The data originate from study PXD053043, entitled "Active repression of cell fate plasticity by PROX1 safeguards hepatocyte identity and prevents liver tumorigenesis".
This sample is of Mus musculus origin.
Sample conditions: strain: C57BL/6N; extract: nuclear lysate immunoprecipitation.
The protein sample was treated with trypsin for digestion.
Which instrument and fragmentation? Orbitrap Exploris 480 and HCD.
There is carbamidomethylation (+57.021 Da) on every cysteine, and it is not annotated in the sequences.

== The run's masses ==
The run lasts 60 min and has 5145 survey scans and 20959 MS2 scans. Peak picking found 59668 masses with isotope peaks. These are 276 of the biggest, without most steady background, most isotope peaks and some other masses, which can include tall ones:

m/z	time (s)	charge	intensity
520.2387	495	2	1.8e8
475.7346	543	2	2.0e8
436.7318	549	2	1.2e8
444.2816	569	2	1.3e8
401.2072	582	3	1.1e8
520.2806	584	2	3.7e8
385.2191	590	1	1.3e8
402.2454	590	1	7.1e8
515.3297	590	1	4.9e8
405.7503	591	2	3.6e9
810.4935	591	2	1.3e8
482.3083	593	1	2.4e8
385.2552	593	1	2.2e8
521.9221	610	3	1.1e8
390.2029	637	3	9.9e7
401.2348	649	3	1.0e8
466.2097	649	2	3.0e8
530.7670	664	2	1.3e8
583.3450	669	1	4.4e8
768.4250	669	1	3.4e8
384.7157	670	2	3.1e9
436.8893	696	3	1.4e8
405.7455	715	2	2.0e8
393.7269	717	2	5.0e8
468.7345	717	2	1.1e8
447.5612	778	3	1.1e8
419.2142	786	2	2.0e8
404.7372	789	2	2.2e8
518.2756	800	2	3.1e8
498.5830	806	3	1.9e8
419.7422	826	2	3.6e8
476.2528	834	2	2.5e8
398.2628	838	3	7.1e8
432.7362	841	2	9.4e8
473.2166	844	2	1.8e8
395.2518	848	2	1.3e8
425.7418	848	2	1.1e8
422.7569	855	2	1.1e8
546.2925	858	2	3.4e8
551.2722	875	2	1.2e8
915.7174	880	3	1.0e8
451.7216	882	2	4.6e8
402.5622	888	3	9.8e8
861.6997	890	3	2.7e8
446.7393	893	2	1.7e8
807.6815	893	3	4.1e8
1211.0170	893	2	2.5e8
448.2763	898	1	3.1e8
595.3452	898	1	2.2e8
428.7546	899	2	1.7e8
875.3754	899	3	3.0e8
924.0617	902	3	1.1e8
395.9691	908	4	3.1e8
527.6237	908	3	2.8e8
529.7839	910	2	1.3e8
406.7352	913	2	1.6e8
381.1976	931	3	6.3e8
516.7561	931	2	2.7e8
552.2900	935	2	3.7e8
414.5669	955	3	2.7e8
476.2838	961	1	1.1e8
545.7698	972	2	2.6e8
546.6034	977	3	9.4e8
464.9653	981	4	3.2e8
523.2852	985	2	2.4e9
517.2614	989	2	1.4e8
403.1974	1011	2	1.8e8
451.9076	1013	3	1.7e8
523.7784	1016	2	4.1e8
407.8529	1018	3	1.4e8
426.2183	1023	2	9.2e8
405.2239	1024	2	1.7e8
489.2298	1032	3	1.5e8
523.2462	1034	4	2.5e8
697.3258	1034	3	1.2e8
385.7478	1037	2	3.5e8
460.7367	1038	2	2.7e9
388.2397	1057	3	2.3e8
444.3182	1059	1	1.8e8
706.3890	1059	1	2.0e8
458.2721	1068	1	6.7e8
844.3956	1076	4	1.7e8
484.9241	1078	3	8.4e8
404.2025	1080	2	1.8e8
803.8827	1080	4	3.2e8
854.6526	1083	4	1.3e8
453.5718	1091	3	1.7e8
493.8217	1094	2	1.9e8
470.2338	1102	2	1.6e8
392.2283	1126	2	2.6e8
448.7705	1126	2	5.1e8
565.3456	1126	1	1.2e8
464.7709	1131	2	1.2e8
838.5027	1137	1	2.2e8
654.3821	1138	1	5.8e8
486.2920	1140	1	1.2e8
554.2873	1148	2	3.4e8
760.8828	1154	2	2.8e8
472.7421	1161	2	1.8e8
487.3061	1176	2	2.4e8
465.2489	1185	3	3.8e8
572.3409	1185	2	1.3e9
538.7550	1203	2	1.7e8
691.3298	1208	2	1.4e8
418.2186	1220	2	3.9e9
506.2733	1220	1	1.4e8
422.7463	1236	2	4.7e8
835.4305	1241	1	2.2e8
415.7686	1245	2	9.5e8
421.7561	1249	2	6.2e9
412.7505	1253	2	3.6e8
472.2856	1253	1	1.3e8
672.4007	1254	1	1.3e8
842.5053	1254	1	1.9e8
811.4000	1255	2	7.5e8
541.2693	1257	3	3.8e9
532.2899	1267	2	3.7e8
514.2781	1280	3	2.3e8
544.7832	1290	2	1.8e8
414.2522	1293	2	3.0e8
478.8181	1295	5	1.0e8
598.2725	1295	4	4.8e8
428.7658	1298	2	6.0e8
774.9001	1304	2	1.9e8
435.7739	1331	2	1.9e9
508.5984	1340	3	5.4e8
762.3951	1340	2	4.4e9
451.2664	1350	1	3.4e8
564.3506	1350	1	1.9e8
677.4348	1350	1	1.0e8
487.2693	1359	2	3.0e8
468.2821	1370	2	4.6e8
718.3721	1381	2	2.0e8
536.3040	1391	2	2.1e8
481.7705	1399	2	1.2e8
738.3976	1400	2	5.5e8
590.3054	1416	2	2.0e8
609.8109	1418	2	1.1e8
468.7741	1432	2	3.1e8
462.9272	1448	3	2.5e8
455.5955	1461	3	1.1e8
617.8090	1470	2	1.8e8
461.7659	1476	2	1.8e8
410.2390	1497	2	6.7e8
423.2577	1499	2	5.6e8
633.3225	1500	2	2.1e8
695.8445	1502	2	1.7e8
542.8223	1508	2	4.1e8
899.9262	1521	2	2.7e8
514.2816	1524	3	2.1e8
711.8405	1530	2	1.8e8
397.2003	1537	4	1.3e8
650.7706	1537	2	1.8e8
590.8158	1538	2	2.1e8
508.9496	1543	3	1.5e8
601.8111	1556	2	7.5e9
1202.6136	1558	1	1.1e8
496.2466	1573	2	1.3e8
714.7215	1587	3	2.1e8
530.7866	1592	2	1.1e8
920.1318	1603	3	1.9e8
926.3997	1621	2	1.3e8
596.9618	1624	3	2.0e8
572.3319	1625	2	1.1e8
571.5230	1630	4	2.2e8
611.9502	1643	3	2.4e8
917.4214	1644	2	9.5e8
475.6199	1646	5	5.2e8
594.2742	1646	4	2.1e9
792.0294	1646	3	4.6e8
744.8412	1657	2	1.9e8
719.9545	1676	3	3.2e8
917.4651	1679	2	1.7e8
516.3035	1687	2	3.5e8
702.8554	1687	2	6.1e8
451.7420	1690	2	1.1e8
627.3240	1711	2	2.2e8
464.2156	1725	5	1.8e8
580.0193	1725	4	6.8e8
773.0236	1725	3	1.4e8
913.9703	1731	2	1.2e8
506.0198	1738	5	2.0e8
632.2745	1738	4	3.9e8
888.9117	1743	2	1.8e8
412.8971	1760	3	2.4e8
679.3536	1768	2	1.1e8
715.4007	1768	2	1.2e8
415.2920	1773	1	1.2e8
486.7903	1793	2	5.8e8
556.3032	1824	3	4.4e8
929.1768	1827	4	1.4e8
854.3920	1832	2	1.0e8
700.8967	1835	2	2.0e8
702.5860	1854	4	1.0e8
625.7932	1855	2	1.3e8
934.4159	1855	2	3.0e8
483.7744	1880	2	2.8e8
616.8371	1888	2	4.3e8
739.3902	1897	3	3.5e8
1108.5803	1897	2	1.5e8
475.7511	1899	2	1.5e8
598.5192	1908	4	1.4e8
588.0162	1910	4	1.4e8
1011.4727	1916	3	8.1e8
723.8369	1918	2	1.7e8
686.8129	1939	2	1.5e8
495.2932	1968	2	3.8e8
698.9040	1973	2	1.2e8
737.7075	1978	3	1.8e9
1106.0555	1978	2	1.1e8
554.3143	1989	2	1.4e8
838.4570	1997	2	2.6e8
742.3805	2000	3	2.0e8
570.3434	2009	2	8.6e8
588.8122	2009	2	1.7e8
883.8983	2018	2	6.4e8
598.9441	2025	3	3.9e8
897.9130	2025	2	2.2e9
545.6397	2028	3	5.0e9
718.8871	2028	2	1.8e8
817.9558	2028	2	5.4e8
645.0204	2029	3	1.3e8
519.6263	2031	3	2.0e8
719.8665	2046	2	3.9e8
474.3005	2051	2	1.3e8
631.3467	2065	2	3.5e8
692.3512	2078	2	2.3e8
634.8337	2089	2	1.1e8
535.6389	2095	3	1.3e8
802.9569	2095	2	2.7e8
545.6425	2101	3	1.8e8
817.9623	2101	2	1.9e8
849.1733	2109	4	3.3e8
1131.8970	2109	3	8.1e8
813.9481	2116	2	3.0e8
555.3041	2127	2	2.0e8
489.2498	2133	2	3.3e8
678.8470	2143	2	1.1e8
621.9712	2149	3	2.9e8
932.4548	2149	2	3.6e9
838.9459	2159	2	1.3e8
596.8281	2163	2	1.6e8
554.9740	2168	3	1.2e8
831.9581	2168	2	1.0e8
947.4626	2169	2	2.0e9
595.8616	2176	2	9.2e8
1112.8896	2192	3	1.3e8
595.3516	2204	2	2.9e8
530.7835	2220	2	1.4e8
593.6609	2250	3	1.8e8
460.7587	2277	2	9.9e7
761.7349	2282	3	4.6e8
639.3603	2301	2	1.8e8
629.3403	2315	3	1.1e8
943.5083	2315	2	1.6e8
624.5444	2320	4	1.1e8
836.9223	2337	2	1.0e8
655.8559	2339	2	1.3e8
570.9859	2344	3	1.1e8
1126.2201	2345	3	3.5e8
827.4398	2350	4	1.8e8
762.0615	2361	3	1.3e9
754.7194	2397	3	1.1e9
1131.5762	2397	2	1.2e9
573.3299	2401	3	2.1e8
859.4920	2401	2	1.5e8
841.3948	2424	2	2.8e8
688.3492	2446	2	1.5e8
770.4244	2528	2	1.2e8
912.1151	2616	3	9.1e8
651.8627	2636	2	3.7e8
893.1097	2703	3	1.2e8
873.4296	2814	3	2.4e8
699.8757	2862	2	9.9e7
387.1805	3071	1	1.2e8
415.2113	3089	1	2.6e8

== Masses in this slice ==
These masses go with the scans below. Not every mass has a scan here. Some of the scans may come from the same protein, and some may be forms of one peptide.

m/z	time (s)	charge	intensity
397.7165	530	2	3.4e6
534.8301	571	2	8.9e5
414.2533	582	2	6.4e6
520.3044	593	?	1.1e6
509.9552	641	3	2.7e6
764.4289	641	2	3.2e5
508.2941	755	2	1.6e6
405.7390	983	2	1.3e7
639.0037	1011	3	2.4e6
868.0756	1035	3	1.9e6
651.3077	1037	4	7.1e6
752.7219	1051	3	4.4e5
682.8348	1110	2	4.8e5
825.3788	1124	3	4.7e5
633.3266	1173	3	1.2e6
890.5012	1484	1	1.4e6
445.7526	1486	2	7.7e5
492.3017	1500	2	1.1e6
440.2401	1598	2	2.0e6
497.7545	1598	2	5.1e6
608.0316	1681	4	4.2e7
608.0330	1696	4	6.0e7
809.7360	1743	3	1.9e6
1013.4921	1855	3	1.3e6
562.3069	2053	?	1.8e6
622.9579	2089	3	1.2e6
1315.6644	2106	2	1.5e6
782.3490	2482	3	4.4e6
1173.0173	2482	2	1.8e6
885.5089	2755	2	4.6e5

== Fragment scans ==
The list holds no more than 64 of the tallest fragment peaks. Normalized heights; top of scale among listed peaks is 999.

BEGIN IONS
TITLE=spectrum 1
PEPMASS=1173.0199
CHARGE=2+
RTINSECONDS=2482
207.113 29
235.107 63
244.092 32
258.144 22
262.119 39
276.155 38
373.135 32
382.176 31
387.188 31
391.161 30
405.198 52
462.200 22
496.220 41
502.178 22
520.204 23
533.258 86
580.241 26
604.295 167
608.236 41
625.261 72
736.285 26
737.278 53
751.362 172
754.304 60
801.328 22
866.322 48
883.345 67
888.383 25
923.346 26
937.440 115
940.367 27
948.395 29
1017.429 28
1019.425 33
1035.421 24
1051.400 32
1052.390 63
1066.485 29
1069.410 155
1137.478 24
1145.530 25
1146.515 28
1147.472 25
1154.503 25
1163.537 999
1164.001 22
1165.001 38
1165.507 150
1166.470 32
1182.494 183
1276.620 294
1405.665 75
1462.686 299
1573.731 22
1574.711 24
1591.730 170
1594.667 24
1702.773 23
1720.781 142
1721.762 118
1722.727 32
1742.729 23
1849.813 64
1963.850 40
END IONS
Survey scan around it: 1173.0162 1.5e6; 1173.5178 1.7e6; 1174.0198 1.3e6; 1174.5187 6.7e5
Putative IDs:
- YAFNEEEGELPEWFAQEEK, near certain
Protein: pre-rRNA 2'-O-ribose RNA methyltransferase FTSJ3 (Ftsj3, Q9DBE9)
Ion assignments: 207.113 a2; 235.107 b2; 244.092 internal NE; 258.144 y2-H2O; 262.119 internal FN; 276.155 y2; 373.135 internal NEE; 382.176 b3; 387.188 y3-H2O; 391.161 internal FNE; 405.198 y3; 462.200 internal AFNE; 496.220 b4; 502.178 internal NEEE; 520.204 internal FNEE; 533.258 y4; 604.295 y5; 608.236 b5-NH3; 625.261 b5; 737.278 b6-NH3; 751.362 y6; 754.304 b6; 866.322 b7-NH3; 883.345 b7; 923.346 b8-NH3; 937.440 y7; 940.367 b8; 1051.400 b9-H2O; 1052.390 b9-NH3; 1066.485 y8; 1069.410 b9; 1145.530 y9-H2O; 1146.515 y9-NH3; 1154.503 a10; 1163.537 y9; 1164.001 parent-H2O^2; 1182.494 b10; 1276.620 y10; 1405.665 y11; 1462.686 y12; 1574.711 y13-NH3; 1591.730 y13; 1594.667 b13; 1702.773 y14-H2O; 1720.781 y14; 1849.813 y15; 1963.850 y16

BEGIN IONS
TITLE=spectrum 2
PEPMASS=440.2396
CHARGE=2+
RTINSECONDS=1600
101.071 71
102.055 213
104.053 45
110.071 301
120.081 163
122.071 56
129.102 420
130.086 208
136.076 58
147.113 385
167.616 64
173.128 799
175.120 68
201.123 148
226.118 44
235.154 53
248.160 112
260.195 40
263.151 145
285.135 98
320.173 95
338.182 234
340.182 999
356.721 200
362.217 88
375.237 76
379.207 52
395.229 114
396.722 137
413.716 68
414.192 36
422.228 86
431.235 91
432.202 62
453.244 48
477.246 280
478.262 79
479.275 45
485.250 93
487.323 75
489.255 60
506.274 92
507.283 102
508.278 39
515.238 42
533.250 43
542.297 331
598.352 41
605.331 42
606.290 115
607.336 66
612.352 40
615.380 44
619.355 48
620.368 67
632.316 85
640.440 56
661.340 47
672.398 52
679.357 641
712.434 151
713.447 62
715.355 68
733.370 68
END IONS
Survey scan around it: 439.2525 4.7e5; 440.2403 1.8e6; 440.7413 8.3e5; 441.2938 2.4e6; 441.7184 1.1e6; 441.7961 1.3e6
Putative IDs:
- SLHFFTK, near certain
Protein: Guanine nucleotide-binding protein-like 3 (Gnl3, Q8CI11)
Ion assignments: 110.071 H immonium; 120.081 F immonium; 129.102 y1-H2O; 130.086 y1-NH3; 147.113 y1; 173.128 a2; 201.123 b2; 248.160 y2; 285.135 internal HF; 320.173 b3-H2O; 338.182 b3; 340.182 y5^2; 395.229 y3; 396.722 y6^2; 431.235 parent-H2O^2; 432.202 internal HFF; 485.250 b4; 533.250 internal HFFT; 542.297 y4; 632.316 b5; 661.340 y5-H2O; 679.357 y5; 715.355 b6-H2O; 733.370 b6

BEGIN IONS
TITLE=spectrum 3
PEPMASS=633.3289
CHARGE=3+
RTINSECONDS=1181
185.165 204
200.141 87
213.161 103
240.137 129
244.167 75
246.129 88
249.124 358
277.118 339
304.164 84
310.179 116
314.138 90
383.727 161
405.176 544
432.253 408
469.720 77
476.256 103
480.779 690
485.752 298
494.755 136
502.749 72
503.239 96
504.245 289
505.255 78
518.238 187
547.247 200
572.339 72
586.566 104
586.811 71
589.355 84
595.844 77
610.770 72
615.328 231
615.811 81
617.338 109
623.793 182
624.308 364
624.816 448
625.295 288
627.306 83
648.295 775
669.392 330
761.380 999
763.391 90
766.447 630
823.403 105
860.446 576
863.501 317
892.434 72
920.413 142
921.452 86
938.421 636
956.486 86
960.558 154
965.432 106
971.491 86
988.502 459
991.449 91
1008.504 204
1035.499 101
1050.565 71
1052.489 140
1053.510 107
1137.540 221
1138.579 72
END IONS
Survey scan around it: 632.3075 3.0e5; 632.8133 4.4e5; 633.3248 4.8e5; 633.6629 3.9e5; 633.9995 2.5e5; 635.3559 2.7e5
Putative IDs:
- [Gln->pyro-Glu]-QKEQQPTDPPPPPTNLK, near certain
Protein: pre-rRNA 2'-O-ribose RNA methyltransferase FTSJ3 (Ftsj3, Q9DBE9)
Ion assignments: 240.137 b2; 249.124 b4^2; 314.138 internal PTD; 383.727 y7^2; 432.253 y8^2; 469.720 b8^2; 480.779 y9^2; 518.238 b9^2; 572.339 y5; 625.295 b5; 669.392 y6; 766.447 y7; 823.403 b7; 863.501 y8; 920.413 b8-H2O; 938.421 b8; 960.558 y9

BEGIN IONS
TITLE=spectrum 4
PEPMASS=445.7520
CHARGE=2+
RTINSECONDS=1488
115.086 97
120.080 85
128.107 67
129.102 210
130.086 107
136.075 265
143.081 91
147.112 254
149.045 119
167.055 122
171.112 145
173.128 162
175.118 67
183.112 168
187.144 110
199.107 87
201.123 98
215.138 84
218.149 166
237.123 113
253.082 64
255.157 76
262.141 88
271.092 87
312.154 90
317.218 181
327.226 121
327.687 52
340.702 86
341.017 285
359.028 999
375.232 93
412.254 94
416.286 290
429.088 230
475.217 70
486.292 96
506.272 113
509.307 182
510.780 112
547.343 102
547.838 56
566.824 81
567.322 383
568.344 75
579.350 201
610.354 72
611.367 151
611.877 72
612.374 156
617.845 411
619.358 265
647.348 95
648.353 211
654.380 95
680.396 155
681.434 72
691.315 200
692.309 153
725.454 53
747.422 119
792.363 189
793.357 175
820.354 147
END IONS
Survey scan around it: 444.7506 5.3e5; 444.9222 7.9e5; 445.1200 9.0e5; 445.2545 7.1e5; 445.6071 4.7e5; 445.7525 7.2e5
Putative IDs:
- [Gln->pyro-Glu]-QVTYVVAK, near certain
Protein: pre-rRNA 2'-O-ribose RNA methyltransferase FTSJ3 (Ftsj3, Q9DBE9)
Ion assignments: 129.102 y1-H2O; 130.086 y1-NH3; 136.075 Y immonium; 147.112 y1; 183.112 a2; 201.123 y2-NH3; 218.149 y2; 312.154 b3; 317.218 y3; 340.702 y6^2; 416.286 y4; 475.217 b4; 579.350 y5; 680.396 y6

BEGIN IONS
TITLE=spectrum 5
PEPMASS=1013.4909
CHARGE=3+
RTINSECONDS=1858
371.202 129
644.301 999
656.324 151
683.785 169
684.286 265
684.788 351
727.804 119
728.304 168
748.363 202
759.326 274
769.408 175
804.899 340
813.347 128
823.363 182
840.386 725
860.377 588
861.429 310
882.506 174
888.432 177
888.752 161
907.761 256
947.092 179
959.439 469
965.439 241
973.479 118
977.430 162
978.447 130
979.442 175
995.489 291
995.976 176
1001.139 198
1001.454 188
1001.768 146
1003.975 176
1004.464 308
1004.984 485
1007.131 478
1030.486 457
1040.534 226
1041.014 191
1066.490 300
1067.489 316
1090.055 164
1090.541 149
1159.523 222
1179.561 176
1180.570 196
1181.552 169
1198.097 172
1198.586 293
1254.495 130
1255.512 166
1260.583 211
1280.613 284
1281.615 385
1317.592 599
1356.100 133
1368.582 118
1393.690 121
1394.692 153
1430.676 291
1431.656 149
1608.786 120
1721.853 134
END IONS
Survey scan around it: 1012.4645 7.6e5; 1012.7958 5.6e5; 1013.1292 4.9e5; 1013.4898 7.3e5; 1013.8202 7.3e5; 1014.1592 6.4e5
Putative IDs:
- SPQGQNEVPKETEAILGTEAVTDPGGEER, very likely
Protein: pre-rRNA 2'-O-ribose RNA methyltransferase FTSJ3 (Ftsj3, Q9DBE9)
Ion assignments: 644.301 y6; 656.324 internal PKETEA; 748.363 b14^2; 759.326 y7; 804.899 b15^2; 823.363 b8-NH3; 840.386 b8; 860.377 y8; 861.429 b16^2; 959.439 y9; 978.447 y19-H2O^2; 995.976 b19-H2O^2; 1004.984 b19^2; 1030.486 y10; 1040.534 b20^2; 1090.055 b21^2; 1159.523 y11; 1198.097 b23^2; 1260.583 y12; 1317.592 y13; 1430.676 y14; 1608.786 b15; 1721.853 b16

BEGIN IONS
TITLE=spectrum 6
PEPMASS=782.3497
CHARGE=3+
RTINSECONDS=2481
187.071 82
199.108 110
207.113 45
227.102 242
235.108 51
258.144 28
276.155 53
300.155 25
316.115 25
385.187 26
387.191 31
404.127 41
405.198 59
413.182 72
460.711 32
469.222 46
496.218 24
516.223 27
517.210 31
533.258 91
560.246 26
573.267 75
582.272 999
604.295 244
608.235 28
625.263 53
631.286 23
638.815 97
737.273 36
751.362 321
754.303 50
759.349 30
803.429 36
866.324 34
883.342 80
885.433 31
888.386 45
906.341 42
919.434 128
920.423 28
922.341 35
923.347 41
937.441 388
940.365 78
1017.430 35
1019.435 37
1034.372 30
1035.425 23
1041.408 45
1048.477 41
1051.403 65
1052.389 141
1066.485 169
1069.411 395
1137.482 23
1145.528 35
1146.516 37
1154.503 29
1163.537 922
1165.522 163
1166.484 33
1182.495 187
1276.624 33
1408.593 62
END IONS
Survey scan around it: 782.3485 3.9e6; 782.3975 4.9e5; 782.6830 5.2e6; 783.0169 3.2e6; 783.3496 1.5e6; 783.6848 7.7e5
The same neutral mass as scan 1, in a different charge state and at about the same time. Recurring here: that scan's y3, y4, y5, y6, y7, y8, y9 and y10.
Putative IDs:
- YAFNEEEGELPEWFAQEEK, near certain
Protein: pre-rRNA 2'-O-ribose RNA methyltransferase FTSJ3 (Ftsj3, Q9DBE9)
Ion assignments: 187.071 internal EG; 199.108 internal PE-CO; 207.113 a2; 227.102 internal PE; 235.108 b2; 258.144 y2-H2O; 276.155 y2; 300.155 internal GEL; 316.115 internal EEG; 387.191 y3-H2O; 405.198 y3; 413.182 internal PEW; 460.711 y7-NH3^2; 469.222 y7^2; 496.218 b4; 533.258 y4; 573.267 y9-H2O^2; 582.272 y9^2; 604.295 y5; 608.235 b5-NH3; 625.263 b5; 631.286 internal PEWFA; 638.815 y10^2; 737.273 b6-NH3; 751.362 y6; 754.303 b6; 759.349 internal PEWFAQ; 866.324 b7-NH3; 883.342 b7; 919.434 y7-H2O; 920.423 y7-NH3; 923.347 b8-NH3; 937.441 y7; 940.365 b8; 1048.477 y8-H2O; 1051.403 b9-H2O; 1052.389 b9-NH3; 1066.485 y8; 1069.411 b9; 1145.528 y9-H2O; 1146.516 y9-NH3; 1154.503 a10; 1163.537 y9; 1182.495 b10; 1276.624 y10; 1408.593 b12

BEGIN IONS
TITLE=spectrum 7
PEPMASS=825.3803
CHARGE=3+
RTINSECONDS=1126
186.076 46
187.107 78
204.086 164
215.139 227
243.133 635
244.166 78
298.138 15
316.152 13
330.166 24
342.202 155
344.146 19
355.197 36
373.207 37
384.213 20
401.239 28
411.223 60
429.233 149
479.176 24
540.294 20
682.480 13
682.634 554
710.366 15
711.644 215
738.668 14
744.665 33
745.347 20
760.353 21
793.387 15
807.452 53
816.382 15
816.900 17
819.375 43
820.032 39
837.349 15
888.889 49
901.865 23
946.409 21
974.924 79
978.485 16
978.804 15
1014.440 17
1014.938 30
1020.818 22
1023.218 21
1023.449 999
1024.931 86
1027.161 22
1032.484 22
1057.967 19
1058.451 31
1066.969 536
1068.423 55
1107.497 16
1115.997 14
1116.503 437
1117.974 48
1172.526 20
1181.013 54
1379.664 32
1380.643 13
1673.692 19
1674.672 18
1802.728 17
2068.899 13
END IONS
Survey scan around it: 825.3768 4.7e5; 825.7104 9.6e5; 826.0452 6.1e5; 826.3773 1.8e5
Putative IDs:
- LEVSPGDEQSNVETREESDEPK, very likely
Protein: Guanine nucleotide-binding protein-like 3 (Gnl3, Q8CI11)
Ion assignments: 187.107 y3^2; 215.139 a2; 243.133 b2; 244.166 y2; 298.138 internal EVS-H2O; 316.152 internal EVS; 330.166 internal VET; 342.202 b3; 344.146 y6-NH3^2; 355.197 y3-H2O; 373.207 y3; 401.239 a4; 411.223 b4-H2O; 429.233 b4; 711.644 y19^3; 744.665 y20^3; 760.353 y13^2; 819.375 parent-H2O^3; 888.889 y15^2; 946.409 y16^2; 974.924 y17^2; 1014.440 y18-H2O^2; 1014.938 y18-NH3^2; 1023.449 y18^2; 1057.967 y19-H2O^2; 1058.451 y19-NH3^2; 1066.969 y19^2; 1107.497 y20-H2O^2; 1115.997 b20^2; 1116.503 y20^2; 1172.526 y21-NH3^2; 1181.013 y21^2

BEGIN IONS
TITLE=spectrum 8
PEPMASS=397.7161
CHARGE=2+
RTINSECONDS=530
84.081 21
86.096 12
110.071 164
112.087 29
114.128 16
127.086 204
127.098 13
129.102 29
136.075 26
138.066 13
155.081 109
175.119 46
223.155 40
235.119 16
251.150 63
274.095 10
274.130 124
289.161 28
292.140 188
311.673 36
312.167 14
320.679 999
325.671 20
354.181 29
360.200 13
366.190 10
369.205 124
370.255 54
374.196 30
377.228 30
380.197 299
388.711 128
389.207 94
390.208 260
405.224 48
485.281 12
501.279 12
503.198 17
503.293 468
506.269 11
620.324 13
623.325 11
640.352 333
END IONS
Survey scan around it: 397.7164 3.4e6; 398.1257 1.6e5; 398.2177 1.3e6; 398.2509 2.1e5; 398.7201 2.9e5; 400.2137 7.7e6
Putative IDs:
- GPHLTNR, near certain
Protein: Guanine nucleotide-binding protein-like 3 (Gnl3, Q8CI11)
Ion assignments: 86.096 L/I immonium; 110.071 H immonium; 112.087 R-NH3 immonium; 127.086 a2; 155.081 b2; 175.119 y1; 223.155 internal HL-CO; 235.119 internal PH; 251.150 internal HL; 274.130 b3-H2O; 289.161 y2; 292.140 b3; 311.673 y5-H2O^2; 312.167 y5-NH3^2; 320.679 y5^2; 360.200 y6-H2O^2; 369.205 y6^2; 377.228 a4; 388.711 parent-H2O^2; 389.207 parent-NH3^2; 390.208 y3; 405.224 b4; 485.281 y4-H2O; 503.293 y4; 506.269 b5; 623.325 y5-NH3; 640.352 y5

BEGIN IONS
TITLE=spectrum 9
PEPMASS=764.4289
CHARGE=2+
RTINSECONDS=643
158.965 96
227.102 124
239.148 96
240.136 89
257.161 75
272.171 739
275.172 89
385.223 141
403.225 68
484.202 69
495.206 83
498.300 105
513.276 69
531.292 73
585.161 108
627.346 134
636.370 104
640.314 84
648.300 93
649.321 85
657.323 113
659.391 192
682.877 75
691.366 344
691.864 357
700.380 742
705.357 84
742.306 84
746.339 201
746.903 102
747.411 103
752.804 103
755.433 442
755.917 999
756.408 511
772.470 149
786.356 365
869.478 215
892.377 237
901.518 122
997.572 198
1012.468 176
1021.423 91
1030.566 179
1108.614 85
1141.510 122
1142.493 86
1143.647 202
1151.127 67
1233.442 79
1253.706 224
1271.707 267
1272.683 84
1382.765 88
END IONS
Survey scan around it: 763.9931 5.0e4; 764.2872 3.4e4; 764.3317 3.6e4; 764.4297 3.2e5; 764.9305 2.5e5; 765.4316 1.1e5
Putative IDs:
- KQQLEELKQQQK, near certain
Protein: Guanine nucleotide-binding protein-like 3 (Gnl3, Q8CI11)
Ion assignments: 239.148 b2-H2O; 240.136 b2-NH3; 257.161 b2; 275.172 y2; 385.223 b3; 403.225 y3; 498.300 b4; 531.292 y4; 627.346 b5; 659.391 y5; 691.366 b11^2; 691.864 y11-NH3^2; 700.380 y11^2; 755.433 parent-H2O^2; 755.917 parent-NH3^2; 772.470 y6; 869.478 b7; 901.518 y7; 997.572 b8; 1030.566 y8; 1108.614 b9-NH3; 1143.647 y9; 1253.706 b10; 1271.707 y10

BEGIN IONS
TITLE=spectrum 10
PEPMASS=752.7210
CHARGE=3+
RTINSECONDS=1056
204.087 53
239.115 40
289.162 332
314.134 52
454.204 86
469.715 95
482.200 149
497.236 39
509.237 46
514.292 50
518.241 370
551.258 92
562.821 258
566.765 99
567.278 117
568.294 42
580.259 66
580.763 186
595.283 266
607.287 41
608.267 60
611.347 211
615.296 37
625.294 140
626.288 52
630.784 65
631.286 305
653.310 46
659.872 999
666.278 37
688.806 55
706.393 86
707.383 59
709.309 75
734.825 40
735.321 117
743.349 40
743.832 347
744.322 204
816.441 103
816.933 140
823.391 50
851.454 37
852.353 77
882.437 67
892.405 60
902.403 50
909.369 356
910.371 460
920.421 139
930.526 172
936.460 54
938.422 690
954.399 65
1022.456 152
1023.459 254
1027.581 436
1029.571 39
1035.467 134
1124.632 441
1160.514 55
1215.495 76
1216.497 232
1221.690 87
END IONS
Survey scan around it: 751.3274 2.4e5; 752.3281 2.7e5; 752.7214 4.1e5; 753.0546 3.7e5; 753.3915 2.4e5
Compared with scan 3, this peptide measures about 358.18 Da heavier. Recurring here: scan 3's b5, b7, b8, b8^2 and b9^2. Shifted by that mass, divided by the ion's charge: scan 3's y5 to 930.526 (y8 here), y6 to 1027.581 (y9 here), y7 to 1124.632 (y10 here), y7^2 to 562.821 (y10^2 here), y8 to 1221.690 (y11 here).
Putative IDs:
- [Gln->pyro-Glu]-QKEQQPTDPPPPPTNLKTEK, very likely
Protein: pre-rRNA 2'-O-ribose RNA methyltransferase FTSJ3 (Ftsj3, Q9DBE9)
Ion assignments: 314.134 internal PTD; 469.715 b8^2; 497.236 b4; 509.237 b9-H2O^2; 514.292 y9^2; 518.241 b9^2; 562.821 y10^2; 566.765 b10^2; 607.287 b5-H2O; 608.267 b5-NH3; 611.347 y11^2; 615.296 b11^2; 625.294 b5; 659.872 y12^2; 816.441 y15^2; 823.391 b7; 920.421 b8-H2O; 930.526 y8; 938.422 b8; 1027.581 y9; 1035.467 b9; 1124.632 y10; 1221.690 y11

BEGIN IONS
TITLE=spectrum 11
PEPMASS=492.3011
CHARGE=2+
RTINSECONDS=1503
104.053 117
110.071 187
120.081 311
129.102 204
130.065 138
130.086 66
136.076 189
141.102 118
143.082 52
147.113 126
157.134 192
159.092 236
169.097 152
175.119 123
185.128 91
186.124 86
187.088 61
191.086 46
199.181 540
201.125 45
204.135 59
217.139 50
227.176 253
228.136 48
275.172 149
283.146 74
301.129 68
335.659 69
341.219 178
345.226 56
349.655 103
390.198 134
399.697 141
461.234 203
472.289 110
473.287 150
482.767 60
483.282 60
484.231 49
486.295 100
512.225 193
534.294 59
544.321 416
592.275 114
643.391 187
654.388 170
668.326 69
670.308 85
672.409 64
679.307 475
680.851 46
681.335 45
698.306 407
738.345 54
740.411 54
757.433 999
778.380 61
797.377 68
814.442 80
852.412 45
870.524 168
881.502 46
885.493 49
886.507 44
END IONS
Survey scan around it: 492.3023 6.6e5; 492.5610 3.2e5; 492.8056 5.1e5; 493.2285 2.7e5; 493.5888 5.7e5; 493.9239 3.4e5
Putative IDs:
- ILNVAQGIR, near certain
Protein: Collagen alpha-1(XVIII) chain (Col18a1, P39061)
Ion assignments: 175.119 y1; 199.181 a2; 227.176 b2; 341.219 b3; 345.226 y3; 473.287 y4; 544.321 y5; 643.391 y6; 740.411 y7-NH3; 757.433 y7; 870.524 y8
Another precursor seems to contribute: HYGPGWVSMANAGK, charge 3, m/z 492.24; its peaks: 147.113 y1; 204.135 y2; 275.172 y3; 301.129 b2; 512.225 b5; 698.306 b6; 797.377 b7

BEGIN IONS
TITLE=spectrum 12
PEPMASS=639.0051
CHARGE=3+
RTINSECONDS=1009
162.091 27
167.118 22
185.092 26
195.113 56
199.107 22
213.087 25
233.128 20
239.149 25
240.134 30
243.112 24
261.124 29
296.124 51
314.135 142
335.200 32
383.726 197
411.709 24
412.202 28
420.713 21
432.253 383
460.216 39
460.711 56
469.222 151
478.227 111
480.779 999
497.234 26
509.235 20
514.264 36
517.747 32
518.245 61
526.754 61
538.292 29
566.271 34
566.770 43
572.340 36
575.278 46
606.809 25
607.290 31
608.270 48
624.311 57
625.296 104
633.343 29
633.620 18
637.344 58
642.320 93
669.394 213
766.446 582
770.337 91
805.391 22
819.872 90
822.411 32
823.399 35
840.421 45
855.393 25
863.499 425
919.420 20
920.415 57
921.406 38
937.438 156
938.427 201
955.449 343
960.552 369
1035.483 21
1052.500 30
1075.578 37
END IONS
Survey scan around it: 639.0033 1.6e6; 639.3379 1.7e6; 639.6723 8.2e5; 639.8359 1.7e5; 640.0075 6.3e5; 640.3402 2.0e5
Against scan 3, this peptide measures about 17.03 Da heavier. Recurring here: scan 3's y5, y6, y7, y7^2, y8, y8^2, y9 and y9^2. Moved by the same mass, divided by the ion's charge: scan 3's b5 to 642.320, b7 to 840.421, b8 to 955.449, b8^2 to 478.227, b9^2 to 526.754.
Putative IDs:
- QKEQQPTDPPPPPTNLK, near certain
Protein: pre-rRNA 2'-O-ribose RNA methyltransferase FTSJ3 (Ftsj3, Q9DBE9)
Ion assignments: 167.118 internal PP-CO; 185.092 b3-NH3^2; 195.113 internal PP; 199.107 internal PT; 213.087 internal DP; 239.149 b2-H2O; 240.134 b2-NH3; 296.124 internal PTD-H2O; 314.135 internal PTD; 335.200 y6^2; 383.726 y7^2; 411.709 b7-H2O^2; 412.202 b7-NH3^2; 420.713 b7^2; 432.253 y8^2; 469.222 b8-H2O^2; 478.227 b8^2; 480.779 y9^2; 497.234 b4-NH3; 514.264 b4; 517.747 b9-H2O^2; 518.245 b9-NH3^2; 526.754 b9^2; 538.292 y10^2; 566.271 b10-H2O^2; 566.770 b10-NH3^2; 572.340 y5; 575.278 b10^2; 624.311 b5-H2O; 625.296 b5-NH3; 637.344 y12^2; 642.320 b5; 669.394 y6; 766.446 y7; 822.411 b7-H2O; 823.399 b7-NH3; 840.421 b7; 863.499 y8; 937.438 b8-H2O; 938.427 b8-NH3; 955.449 b8; 960.552 y9; 1035.483 b9-NH3; 1052.500 b9; 1075.578 y10

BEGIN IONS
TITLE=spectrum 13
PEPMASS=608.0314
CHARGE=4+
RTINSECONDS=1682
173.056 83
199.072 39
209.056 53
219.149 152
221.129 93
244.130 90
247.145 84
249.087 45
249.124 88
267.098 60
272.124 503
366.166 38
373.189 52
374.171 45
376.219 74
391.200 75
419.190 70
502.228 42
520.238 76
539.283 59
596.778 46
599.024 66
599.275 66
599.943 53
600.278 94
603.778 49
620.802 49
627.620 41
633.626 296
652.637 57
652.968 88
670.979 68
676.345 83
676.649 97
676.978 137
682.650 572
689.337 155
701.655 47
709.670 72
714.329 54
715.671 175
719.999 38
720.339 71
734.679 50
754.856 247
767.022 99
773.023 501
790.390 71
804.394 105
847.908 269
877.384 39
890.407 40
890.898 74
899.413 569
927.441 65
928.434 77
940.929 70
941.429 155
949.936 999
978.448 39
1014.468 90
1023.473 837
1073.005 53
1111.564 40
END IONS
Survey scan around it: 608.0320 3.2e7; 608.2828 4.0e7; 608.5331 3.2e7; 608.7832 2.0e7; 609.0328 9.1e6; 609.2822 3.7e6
Putative IDs:
- GDVFRCSVMHEALHNHYTQK, likely
Ion assignments: 173.056 b2; 244.130 a3; 272.124 b3; 376.219 y3; 391.200 a4; 419.190 b4; 539.283 y4; 603.778 parent-NH3^4; 620.802 y10^2; 670.979 y16^3; 676.345 y5; 689.337 y11^2; 719.999 y17^3; 720.339 y17^3 iso1; 754.856 y12^2; 790.390 y6; 804.394 y13^2; 847.908 y14^2; 877.384 b15^2; 927.441 y7; 1111.564 y9

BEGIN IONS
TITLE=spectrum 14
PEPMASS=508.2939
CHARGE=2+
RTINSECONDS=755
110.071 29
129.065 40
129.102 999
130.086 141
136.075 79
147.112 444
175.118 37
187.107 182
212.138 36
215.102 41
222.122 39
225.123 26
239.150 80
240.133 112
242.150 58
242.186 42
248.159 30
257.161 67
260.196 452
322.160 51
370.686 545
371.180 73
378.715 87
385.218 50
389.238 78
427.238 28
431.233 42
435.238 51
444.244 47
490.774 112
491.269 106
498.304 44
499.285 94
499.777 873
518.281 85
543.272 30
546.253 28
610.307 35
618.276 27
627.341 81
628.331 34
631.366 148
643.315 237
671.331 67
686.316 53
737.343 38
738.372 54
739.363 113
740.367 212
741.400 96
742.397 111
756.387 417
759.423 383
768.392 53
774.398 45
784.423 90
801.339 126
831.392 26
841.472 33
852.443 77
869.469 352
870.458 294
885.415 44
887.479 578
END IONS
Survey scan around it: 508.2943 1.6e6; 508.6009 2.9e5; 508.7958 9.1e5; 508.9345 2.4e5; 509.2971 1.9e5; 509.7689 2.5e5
Relative to scan 9, this peptide measures about 512.27 Da lighter. The peaks in common include scan 9's b2, b3, b4, b5 and b7. Moved by the same mass, divided by the ion's charge: scan 9's b11^2 to 435.238 (b7^2 here), y6 to 260.196 (y2 here), y7 to 389.238 (y3 here), y9 to 631.366 (y5 here), y10 to 759.423 (y6 here).
Putative IDs:
- KQQLEELK, very likely
- KQQIEELK, long shot
I/L variants: identical fragment masses.
Protein: Guanine nucleotide-binding protein-like 3 (Gnl3, Q8CI11) (or a close relative)
Ion assignments (best match): 129.102 y1-H2O; 130.086 y1-NH3; 147.112 y1; 239.150 b2-H2O; 240.133 b2-NH3; 242.150 internal QL; 242.186 y2-H2O; 257.161 b2; 260.196 y2; 385.218 b3; 389.238 y3; 435.238 b7^2; 444.244 y7^2; 498.304 b4; 499.285 parent-H2O^2; 499.777 parent-NH3^2; 518.281 y4; 627.341 b5; 631.366 y5; 738.372 b6-H2O; 739.363 b6-NH3; 742.397 y6-NH3; 756.387 b6; 759.423 y6; 841.472 a7; 852.443 b7-NH3; 869.469 b7; 870.458 y7-NH3; 887.479 y7

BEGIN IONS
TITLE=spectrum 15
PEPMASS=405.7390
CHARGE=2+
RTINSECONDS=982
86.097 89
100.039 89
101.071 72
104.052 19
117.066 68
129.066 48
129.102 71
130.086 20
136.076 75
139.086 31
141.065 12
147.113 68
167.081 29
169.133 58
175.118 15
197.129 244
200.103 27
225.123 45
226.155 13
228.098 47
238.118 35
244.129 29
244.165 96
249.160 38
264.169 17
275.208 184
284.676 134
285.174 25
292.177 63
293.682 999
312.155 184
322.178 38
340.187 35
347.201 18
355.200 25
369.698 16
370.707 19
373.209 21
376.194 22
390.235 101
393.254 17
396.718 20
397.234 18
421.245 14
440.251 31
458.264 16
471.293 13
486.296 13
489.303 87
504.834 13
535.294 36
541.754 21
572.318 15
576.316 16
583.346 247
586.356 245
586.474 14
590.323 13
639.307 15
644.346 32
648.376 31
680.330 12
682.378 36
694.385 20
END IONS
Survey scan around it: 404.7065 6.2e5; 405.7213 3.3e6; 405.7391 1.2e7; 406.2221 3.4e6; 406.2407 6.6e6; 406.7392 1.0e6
Putative IDs:
- [Gln->pyro-Glu]-QLPVDKK, near certain
Protein: pre-rRNA 2'-O-ribose RNA methyltransferase FTSJ3 (Ftsj3, Q9DBE9)
Ion assignments: 86.097 L/I immonium; 101.071 Q immonium; 129.102 y1-H2O; 130.086 y1-NH3; 147.113 y1; 197.129 a2; 225.123 b2; 244.129 internal DK; 275.208 y2; 284.676 y5-H2O^2; 293.682 y5^2; 312.155 internal PVD; 322.178 b3; 373.209 y3-NH3; 390.235 y3; 421.245 b4; 440.251 internal PVDK; 471.293 y4-H2O; 489.303 y4; 586.356 y5

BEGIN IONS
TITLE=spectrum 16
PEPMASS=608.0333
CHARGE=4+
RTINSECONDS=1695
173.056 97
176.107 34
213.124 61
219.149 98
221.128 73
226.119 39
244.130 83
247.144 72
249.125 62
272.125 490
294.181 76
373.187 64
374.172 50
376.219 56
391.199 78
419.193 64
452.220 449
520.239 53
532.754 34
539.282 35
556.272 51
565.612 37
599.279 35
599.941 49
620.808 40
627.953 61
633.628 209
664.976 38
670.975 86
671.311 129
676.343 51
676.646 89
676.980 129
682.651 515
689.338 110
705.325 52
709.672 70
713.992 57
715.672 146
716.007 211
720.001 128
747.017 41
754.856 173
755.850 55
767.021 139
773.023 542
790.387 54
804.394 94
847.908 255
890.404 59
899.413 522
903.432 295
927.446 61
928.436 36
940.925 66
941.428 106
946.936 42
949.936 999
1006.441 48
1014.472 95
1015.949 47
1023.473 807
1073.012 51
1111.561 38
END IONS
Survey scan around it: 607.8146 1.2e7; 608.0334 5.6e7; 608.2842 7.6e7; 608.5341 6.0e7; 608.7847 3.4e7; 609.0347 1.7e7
Putative IDs:
- GDVFRCSVMHEALHNHYTQK, likely
Ion assignments: 173.056 b2; 226.119 y5^3; 244.130 a3; 272.125 b3; 376.219 y3; 391.199 a4; 419.193 b4; 539.282 y4; 565.612 y14^3; 620.808 y10^2; 676.343 y5; 689.338 y11^2; 720.001 y17^3; 754.856 y12^2; 790.387 y6; 804.394 y13^2; 847.908 y14^2; 927.446 y7; 1111.561 y9

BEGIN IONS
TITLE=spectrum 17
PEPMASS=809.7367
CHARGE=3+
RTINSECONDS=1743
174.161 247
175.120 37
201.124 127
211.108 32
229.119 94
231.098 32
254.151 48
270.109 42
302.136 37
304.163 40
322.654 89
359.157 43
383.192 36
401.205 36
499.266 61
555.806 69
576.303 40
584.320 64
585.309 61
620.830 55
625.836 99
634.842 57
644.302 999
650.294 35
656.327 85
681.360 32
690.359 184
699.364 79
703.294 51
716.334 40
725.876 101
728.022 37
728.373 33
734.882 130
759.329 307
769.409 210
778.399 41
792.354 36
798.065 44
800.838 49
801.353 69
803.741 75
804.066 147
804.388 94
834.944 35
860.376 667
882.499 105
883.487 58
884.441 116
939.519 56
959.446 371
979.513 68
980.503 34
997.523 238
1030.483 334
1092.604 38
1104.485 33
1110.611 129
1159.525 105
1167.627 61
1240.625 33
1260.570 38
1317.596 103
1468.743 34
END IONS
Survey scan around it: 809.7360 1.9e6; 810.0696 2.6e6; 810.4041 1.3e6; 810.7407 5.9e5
Relative to scan 5, the neutral mass is about 611.26 Da lighter. Shared peaks include scan 5's y6, y7, y8, y9, y10, y11, y12 and y13. Moved by the same mass, divided by the ion's charge: scan 5's b8 to 229.119 (b2 here), b15 to 997.523 (b9 here), b15^2 to 499.266 (b9^2 here), b16 to 1110.611 (b10 here), b16^2 to 555.806 (b10^2 here).
Putative IDs:
- EVPKETEAILGTEAVTDPGGEER, near certain
Protein: pre-rRNA 2'-O-ribose RNA methyltransferase FTSJ3 (Ftsj3, Q9DBE9)
Ion assignments: 175.120 y1; 201.124 a2; 211.108 b2-H2O; 229.119 b2; 231.098 internal ET; 270.109 internal DPG; 302.136 internal TEA; 304.163 y2; 322.654 y6^2; 359.157 internal GTEA; 401.205 internal LGTE; 499.266 b9^2; 555.806 b10^2; 584.320 b11^2; 625.836 b12-H2O^2; 634.842 b12^2; 644.302 y6; 650.294 y13-H2O^2; 656.327 internal PKETEA; 690.359 b13-H2O^2; 699.364 b13^2; 725.876 b14-H2O^2; 734.882 b14^2; 759.329 y7; 803.741 parent-H2O^3; 804.066 parent-NH3^3; 834.944 b16^2; 860.376 y8; 884.441 b8; 959.446 y9; 979.513 b9-H2O; 980.503 b9-NH3; 997.523 b9; 1030.483 y10; 1092.604 b10-H2O; 1110.611 b10; 1159.525 y11; 1167.627 b11; 1260.570 y12; 1317.596 y13

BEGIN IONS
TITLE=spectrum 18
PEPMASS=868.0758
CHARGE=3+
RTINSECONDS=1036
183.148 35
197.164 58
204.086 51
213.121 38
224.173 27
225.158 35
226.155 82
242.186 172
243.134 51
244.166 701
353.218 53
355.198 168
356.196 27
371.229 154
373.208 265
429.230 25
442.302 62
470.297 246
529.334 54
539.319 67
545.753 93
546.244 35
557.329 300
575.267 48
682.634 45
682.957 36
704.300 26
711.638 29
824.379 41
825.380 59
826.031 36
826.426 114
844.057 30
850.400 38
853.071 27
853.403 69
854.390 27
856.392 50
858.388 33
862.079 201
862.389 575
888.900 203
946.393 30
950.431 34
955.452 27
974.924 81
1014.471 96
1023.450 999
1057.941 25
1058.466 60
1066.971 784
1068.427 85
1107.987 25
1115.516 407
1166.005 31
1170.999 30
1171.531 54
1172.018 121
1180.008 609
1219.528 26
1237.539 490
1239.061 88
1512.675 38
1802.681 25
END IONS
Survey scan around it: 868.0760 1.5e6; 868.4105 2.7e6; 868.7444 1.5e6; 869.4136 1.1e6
Against scan 7, this peptide measures about 128.09 Da heavier. The peaks in common include that scan's y2, y3, y15^2, y16^2, y17^2, y18^2 and y19^2. Shifted by that mass, divided by the ion's charge: scan 7's b2 to 371.229 (b3 here), b3 to 470.297 (b4 here), b4 to 557.329 (b5 here), y13^2 to 824.379 (y14^2 here).
Putative IDs:
- KLEVSPGDEQSNVETREESDEPK, near certain
Protein: Guanine nucleotide-binding protein-like 3 (Gnl3, Q8CI11)
Ion assignments: 224.173 b2-H2O; 225.158 b2-NH3; 226.155 y2-H2O; 242.186 b2; 243.134 internal LE; 244.166 y2; 353.218 b3-H2O; 355.198 y3-H2O; 371.229 b3; 373.208 y3; 442.302 a4; 470.297 b4; 529.334 a5; 539.319 b5-H2O; 545.753 y9^2; 557.329 b5; 575.267 y5; 704.300 y6; 824.379 y14^2; 825.380 y22^3; 826.426 b8; 862.079 parent-H2O^3; 862.389 parent-NH3^3; 888.900 y15^2; 946.393 y16^2; 974.924 y17^2; 1014.471 b18^2; 1023.450 y18^2; 1057.941 y19-H2O^2; 1058.466 y19-NH3^2; 1066.971 y19^2; 1107.987 y20-NH3^2; 1115.516 b20^2; 1171.531 b21-NH3^2; 1172.018 y21-H2O^2; 1180.008 b21^2; 1219.528 y10; 1237.539 y22^2

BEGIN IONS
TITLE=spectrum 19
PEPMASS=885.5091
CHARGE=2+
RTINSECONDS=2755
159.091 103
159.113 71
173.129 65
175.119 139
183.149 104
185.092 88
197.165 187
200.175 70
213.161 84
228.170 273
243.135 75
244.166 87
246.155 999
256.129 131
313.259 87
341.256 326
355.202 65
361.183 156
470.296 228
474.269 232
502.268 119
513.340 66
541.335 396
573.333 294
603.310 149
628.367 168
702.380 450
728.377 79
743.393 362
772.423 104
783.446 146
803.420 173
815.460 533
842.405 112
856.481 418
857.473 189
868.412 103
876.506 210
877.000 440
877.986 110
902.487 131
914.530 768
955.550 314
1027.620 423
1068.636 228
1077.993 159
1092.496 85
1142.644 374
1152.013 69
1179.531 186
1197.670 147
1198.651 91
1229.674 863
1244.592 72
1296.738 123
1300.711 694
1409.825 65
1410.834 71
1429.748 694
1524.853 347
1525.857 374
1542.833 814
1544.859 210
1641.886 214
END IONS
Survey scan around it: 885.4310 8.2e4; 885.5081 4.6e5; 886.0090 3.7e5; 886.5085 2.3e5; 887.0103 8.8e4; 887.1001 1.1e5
Putative IDs:
- KVIEASDIVLEVLDAR, near certain
Protein: Guanine nucleotide-binding protein-like 3 (Gnl3, Q8CI11)
Ion assignments: 175.119 y1; 200.175 a2; 213.161 internal VI; 228.170 b2; 243.135 internal IE; 246.155 y2; 313.259 a3; 341.256 b3; 361.183 y3; 470.296 b4; 474.269 y4; 513.340 a5; 541.335 b5; 573.333 y5; 628.367 b6; 702.380 y6; 743.393 b7; 815.460 y7; 856.481 b8; 876.506 parent-H2O^2; 877.000 parent-NH3^2; 914.530 y8; 955.550 b9; 1027.620 y9; 1068.636 b10; 1142.644 y10; 1197.670 b11; 1229.674 y11; 1296.738 b12; 1300.711 y12; 1409.825 b13; 1410.834 b13 iso1; 1429.748 y13; 1524.853 b14; 1525.857 b14 iso1; 1542.833 y14; 1641.886 y15

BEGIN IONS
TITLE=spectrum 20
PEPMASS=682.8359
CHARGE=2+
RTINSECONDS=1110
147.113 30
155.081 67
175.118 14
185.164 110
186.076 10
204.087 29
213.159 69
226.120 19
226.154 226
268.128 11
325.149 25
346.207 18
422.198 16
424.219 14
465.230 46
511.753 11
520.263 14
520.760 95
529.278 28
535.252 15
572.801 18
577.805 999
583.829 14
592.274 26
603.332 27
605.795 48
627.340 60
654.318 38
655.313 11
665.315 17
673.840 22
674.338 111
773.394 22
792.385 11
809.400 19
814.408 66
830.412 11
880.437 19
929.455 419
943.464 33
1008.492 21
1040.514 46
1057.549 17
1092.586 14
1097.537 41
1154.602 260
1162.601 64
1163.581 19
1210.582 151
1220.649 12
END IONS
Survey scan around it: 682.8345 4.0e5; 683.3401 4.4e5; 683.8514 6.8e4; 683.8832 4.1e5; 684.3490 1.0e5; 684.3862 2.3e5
Putative IDs:
- GPP[Oxidation]GPP[Oxidation]GPP[Oxidation]GPSFR, likely
Protein: Collagen alpha-1(XVIII) chain (Col18a1, P39061), if the peptide is right
Ion assignments: 155.081 b2; 175.118 y1; 268.128 b3; 325.149 b4; 422.198 b5; 511.753 y10-H2O^2; 520.760 y10^2; 535.252 b6; 592.274 b7; 605.795 y12^2; 654.318 y13^2; 773.394 y7; 830.412 y8; 943.464 y9; 1040.514 y10; 1097.537 y11; 1210.582 y12

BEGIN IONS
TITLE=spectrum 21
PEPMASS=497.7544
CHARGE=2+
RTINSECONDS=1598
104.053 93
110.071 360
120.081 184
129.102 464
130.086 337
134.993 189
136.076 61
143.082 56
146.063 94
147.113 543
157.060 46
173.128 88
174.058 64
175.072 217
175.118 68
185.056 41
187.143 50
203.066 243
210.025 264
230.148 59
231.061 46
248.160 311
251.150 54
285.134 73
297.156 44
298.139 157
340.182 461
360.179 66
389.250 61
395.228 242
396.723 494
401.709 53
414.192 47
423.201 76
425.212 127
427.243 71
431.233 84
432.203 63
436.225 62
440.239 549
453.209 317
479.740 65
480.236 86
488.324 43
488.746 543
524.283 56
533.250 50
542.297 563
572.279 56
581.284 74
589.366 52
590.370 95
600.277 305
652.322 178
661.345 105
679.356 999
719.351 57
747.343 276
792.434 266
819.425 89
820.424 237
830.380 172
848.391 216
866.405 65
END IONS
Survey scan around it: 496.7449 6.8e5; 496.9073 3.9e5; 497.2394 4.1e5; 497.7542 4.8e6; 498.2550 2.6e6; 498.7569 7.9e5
Compared with scan 2, this peptide measures about 115.03 Da heavier. The two peak together, so the shorter may have broken off the longer in the ion source. Shared peaks include scan 2's y1, y2, y3, y4, y5, y5^2 and y6^2. Moved by the same mass: scan 2's b3 to 453.209 (b4 here), b4 to 600.277 (b5 here), b5 to 747.343 (b6 here), b6 to 848.391 (b7 here).
Putative IDs:
- DSLHFFTK, near certain
Protein: Guanine nucleotide-binding protein-like 3 (Gnl3, Q8CI11)
Ion assignments: 110.071 H immonium; 120.081 F immonium; 129.102 y1-H2O; 130.086 y1-NH3; 147.113 y1; 175.072 a2; 185.056 b2-H2O; 203.066 b2; 230.148 y2-H2O; 248.160 y2; 251.150 internal LH; 285.134 internal HF; 298.139 b3-H2O; 340.182 y5^2; 395.228 y3; 396.723 y6^2; 425.212 a4; 431.233 y7-H2O^2; 432.203 internal HFF; 440.239 y7^2; 453.209 b4; 488.746 parent-H2O^2; 524.283 y4-H2O; 533.250 internal HFFT; 542.297 y4; 572.279 a5; 600.277 b5; 661.345 y5-H2O; 679.356 y5; 719.351 a6; 747.343 b6; 792.434 y6; 830.380 b7-H2O; 848.391 b7

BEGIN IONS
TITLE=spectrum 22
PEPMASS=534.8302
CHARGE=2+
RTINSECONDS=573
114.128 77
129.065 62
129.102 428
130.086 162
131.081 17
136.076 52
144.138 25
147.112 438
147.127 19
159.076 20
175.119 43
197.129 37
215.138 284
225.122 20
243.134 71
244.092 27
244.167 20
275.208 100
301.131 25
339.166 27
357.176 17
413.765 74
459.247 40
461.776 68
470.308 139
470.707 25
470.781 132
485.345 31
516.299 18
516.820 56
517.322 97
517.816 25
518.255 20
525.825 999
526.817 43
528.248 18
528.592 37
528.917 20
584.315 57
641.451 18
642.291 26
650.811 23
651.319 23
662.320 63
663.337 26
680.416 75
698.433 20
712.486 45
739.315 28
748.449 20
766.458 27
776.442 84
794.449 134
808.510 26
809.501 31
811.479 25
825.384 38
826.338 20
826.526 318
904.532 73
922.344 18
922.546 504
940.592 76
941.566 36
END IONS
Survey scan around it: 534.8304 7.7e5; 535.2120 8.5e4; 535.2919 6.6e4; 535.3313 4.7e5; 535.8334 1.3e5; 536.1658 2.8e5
Putative IDs:
- EINARPIKK, near certain
Protein: pre-rRNA 2'-O-ribose RNA methyltransferase FTSJ3 (Ftsj3, Q9DBE9)
Ion assignments: 129.102 y1-H2O; 130.086 y1-NH3; 147.112 y1; 215.138 a2; 225.122 b2-H2O; 243.134 b2; 275.208 y2; 339.166 b3-H2O; 357.176 b3; 413.765 y7^2; 461.776 b8^2; 470.308 y8^2; 485.345 y4; 525.825 parent-H2O^2; 584.315 b5; 641.451 y5; 712.486 y6; 766.458 a7; 776.442 b7-H2O; 794.449 b7; 809.501 y7-NH3; 826.526 y7; 904.532 b8-H2O; 922.546 b8

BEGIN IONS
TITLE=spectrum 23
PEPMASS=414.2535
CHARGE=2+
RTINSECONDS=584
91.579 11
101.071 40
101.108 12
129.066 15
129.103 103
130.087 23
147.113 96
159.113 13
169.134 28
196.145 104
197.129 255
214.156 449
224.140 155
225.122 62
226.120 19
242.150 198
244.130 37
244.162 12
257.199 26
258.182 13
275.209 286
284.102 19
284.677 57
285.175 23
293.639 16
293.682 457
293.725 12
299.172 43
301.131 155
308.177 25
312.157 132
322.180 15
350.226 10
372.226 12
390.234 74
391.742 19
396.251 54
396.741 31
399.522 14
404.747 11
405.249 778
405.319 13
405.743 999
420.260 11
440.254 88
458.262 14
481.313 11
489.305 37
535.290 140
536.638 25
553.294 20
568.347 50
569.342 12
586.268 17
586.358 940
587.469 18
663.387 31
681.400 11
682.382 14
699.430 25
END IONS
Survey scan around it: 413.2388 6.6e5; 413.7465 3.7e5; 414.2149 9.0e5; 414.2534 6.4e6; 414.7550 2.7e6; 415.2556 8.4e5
Compared with scan 15, the neutral mass is about 17.03 Da heavier. Recurring here: that scan's y1, y2, y3, y4, y5 and y5^2. Shifted by that mass: that scan's b2 to 242.150.
Putative IDs:
- QLPVDKK, near certain
Protein: pre-rRNA 2'-O-ribose RNA methyltransferase FTSJ3 (Ftsj3, Q9DBE9)
Ion assignments: 101.071 a1; 101.108 K immonium; 129.103 y1-H2O; 130.087 y1-NH3; 147.113 y1; 169.134 internal PV-CO; 197.129 internal PV; 214.156 a2; 224.140 b2-H2O; 225.122 b2-NH3; 242.150 b2; 244.130 internal DK; 257.199 y2-H2O; 258.182 y2-NH3; 275.209 y2; 284.677 y5-H2O^2; 293.682 y5^2; 312.157 internal PVD; 322.180 b3-NH3; 350.226 y6^2; 372.226 y3-H2O; 390.234 y3; 405.249 parent-H2O^2; 405.743 parent-NH3^2; 420.260 b4-H2O; 440.254 internal PVDK; 489.305 y4; 535.290 b5-H2O; 553.294 b5; 568.347 y5-H2O; 586.358 y5; 663.387 b6-H2O; 681.400 b6

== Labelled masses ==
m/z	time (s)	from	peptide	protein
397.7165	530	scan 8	GPHLTNR	Gnl3
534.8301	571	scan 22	EINARPIKK	Ftsj3
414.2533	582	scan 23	QLPVDKK	Ftsj3
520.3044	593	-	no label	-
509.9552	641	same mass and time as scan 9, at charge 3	KQQLEELKQQQK	Gnl3
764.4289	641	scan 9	KQQLEELKQQQK	Gnl3
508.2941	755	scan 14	KQQLEELK	Gnl3 (or a close relative)
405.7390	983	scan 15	[Gln->pyro-Glu]-QLPVDKK	Ftsj3
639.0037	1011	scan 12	QKEQQPTDPPPPPTNLK	Ftsj3
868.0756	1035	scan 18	KLEVSPGDEQSNVETREESDEPK	Gnl3
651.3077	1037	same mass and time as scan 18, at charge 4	KLEVSPGDEQSNVETREESDEPK	Gnl3
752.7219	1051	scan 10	[Gln->pyro-Glu]-QKEQQPTDPPPPPTNLKTEK	Ftsj3
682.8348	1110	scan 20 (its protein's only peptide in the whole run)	GPP[Oxidation]GPP[Oxidation]GPP[Oxidation]GPSFR (uncertain)	Col18a1, if the peptide is right (rests on one peptide)
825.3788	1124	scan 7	LEVSPGDEQSNVETREESDEPK	Gnl3
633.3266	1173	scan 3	[Gln->pyro-Glu]-QKEQQPTDPPPPPTNLK	Ftsj3
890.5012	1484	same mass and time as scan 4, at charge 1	[Gln->pyro-Glu]-QVTYVVAK	Ftsj3
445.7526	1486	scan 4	[Gln->pyro-Glu]-QVTYVVAK	Ftsj3
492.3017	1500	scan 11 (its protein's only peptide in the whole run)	ILNVAQGIR	Col18a1 (rests on one peptide)
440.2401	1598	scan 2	SLHFFTK	Gnl3
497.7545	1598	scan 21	DSLHFFTK	Gnl3
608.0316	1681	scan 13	GDVFRCSVMHEALHNHYTQK (uncertain)	-
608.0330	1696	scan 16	GDVFRCSVMHEALHNHYTQK (uncertain)	-
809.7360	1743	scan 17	EVPKETEAILGTEAVTDPGGEER	Ftsj3
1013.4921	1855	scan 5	SPQGQNEVPKETEAILGTEAVTDPGGEER	Ftsj3
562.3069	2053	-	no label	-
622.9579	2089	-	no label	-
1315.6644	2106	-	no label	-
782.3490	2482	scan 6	YAFNEEEGELPEWFAQEEK	Ftsj3
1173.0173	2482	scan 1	YAFNEEEGELPEWFAQEEK	Ftsj3
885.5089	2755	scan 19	KVIEASDIVLEVLDAR	Gnl3

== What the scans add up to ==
- Scans 1, 3, 4, 5, 6, 10, 12, 15, 17, 22 and 23: 8 peptides of pre-rRNA 2'-O-ribose RNA methyltransferase FTSJ3 (Ftsj3, Q9DBE9). These scans cover residues 555-574, 576-604, 683-701, 707-713, 724-732 and 788-795 of its 838 residues.
- Scans 2, 7, 8, 9, 14, 18, 19 and 21: 8 peptides of Guanine nucleotide-binding protein-like 3 (Gnl3, Q8CI11). These scans cover residues 68-79, 91-113, 134-149, 355-362 and 440-446 of its 538 residues. 1 of the peptides could also come from a close relative.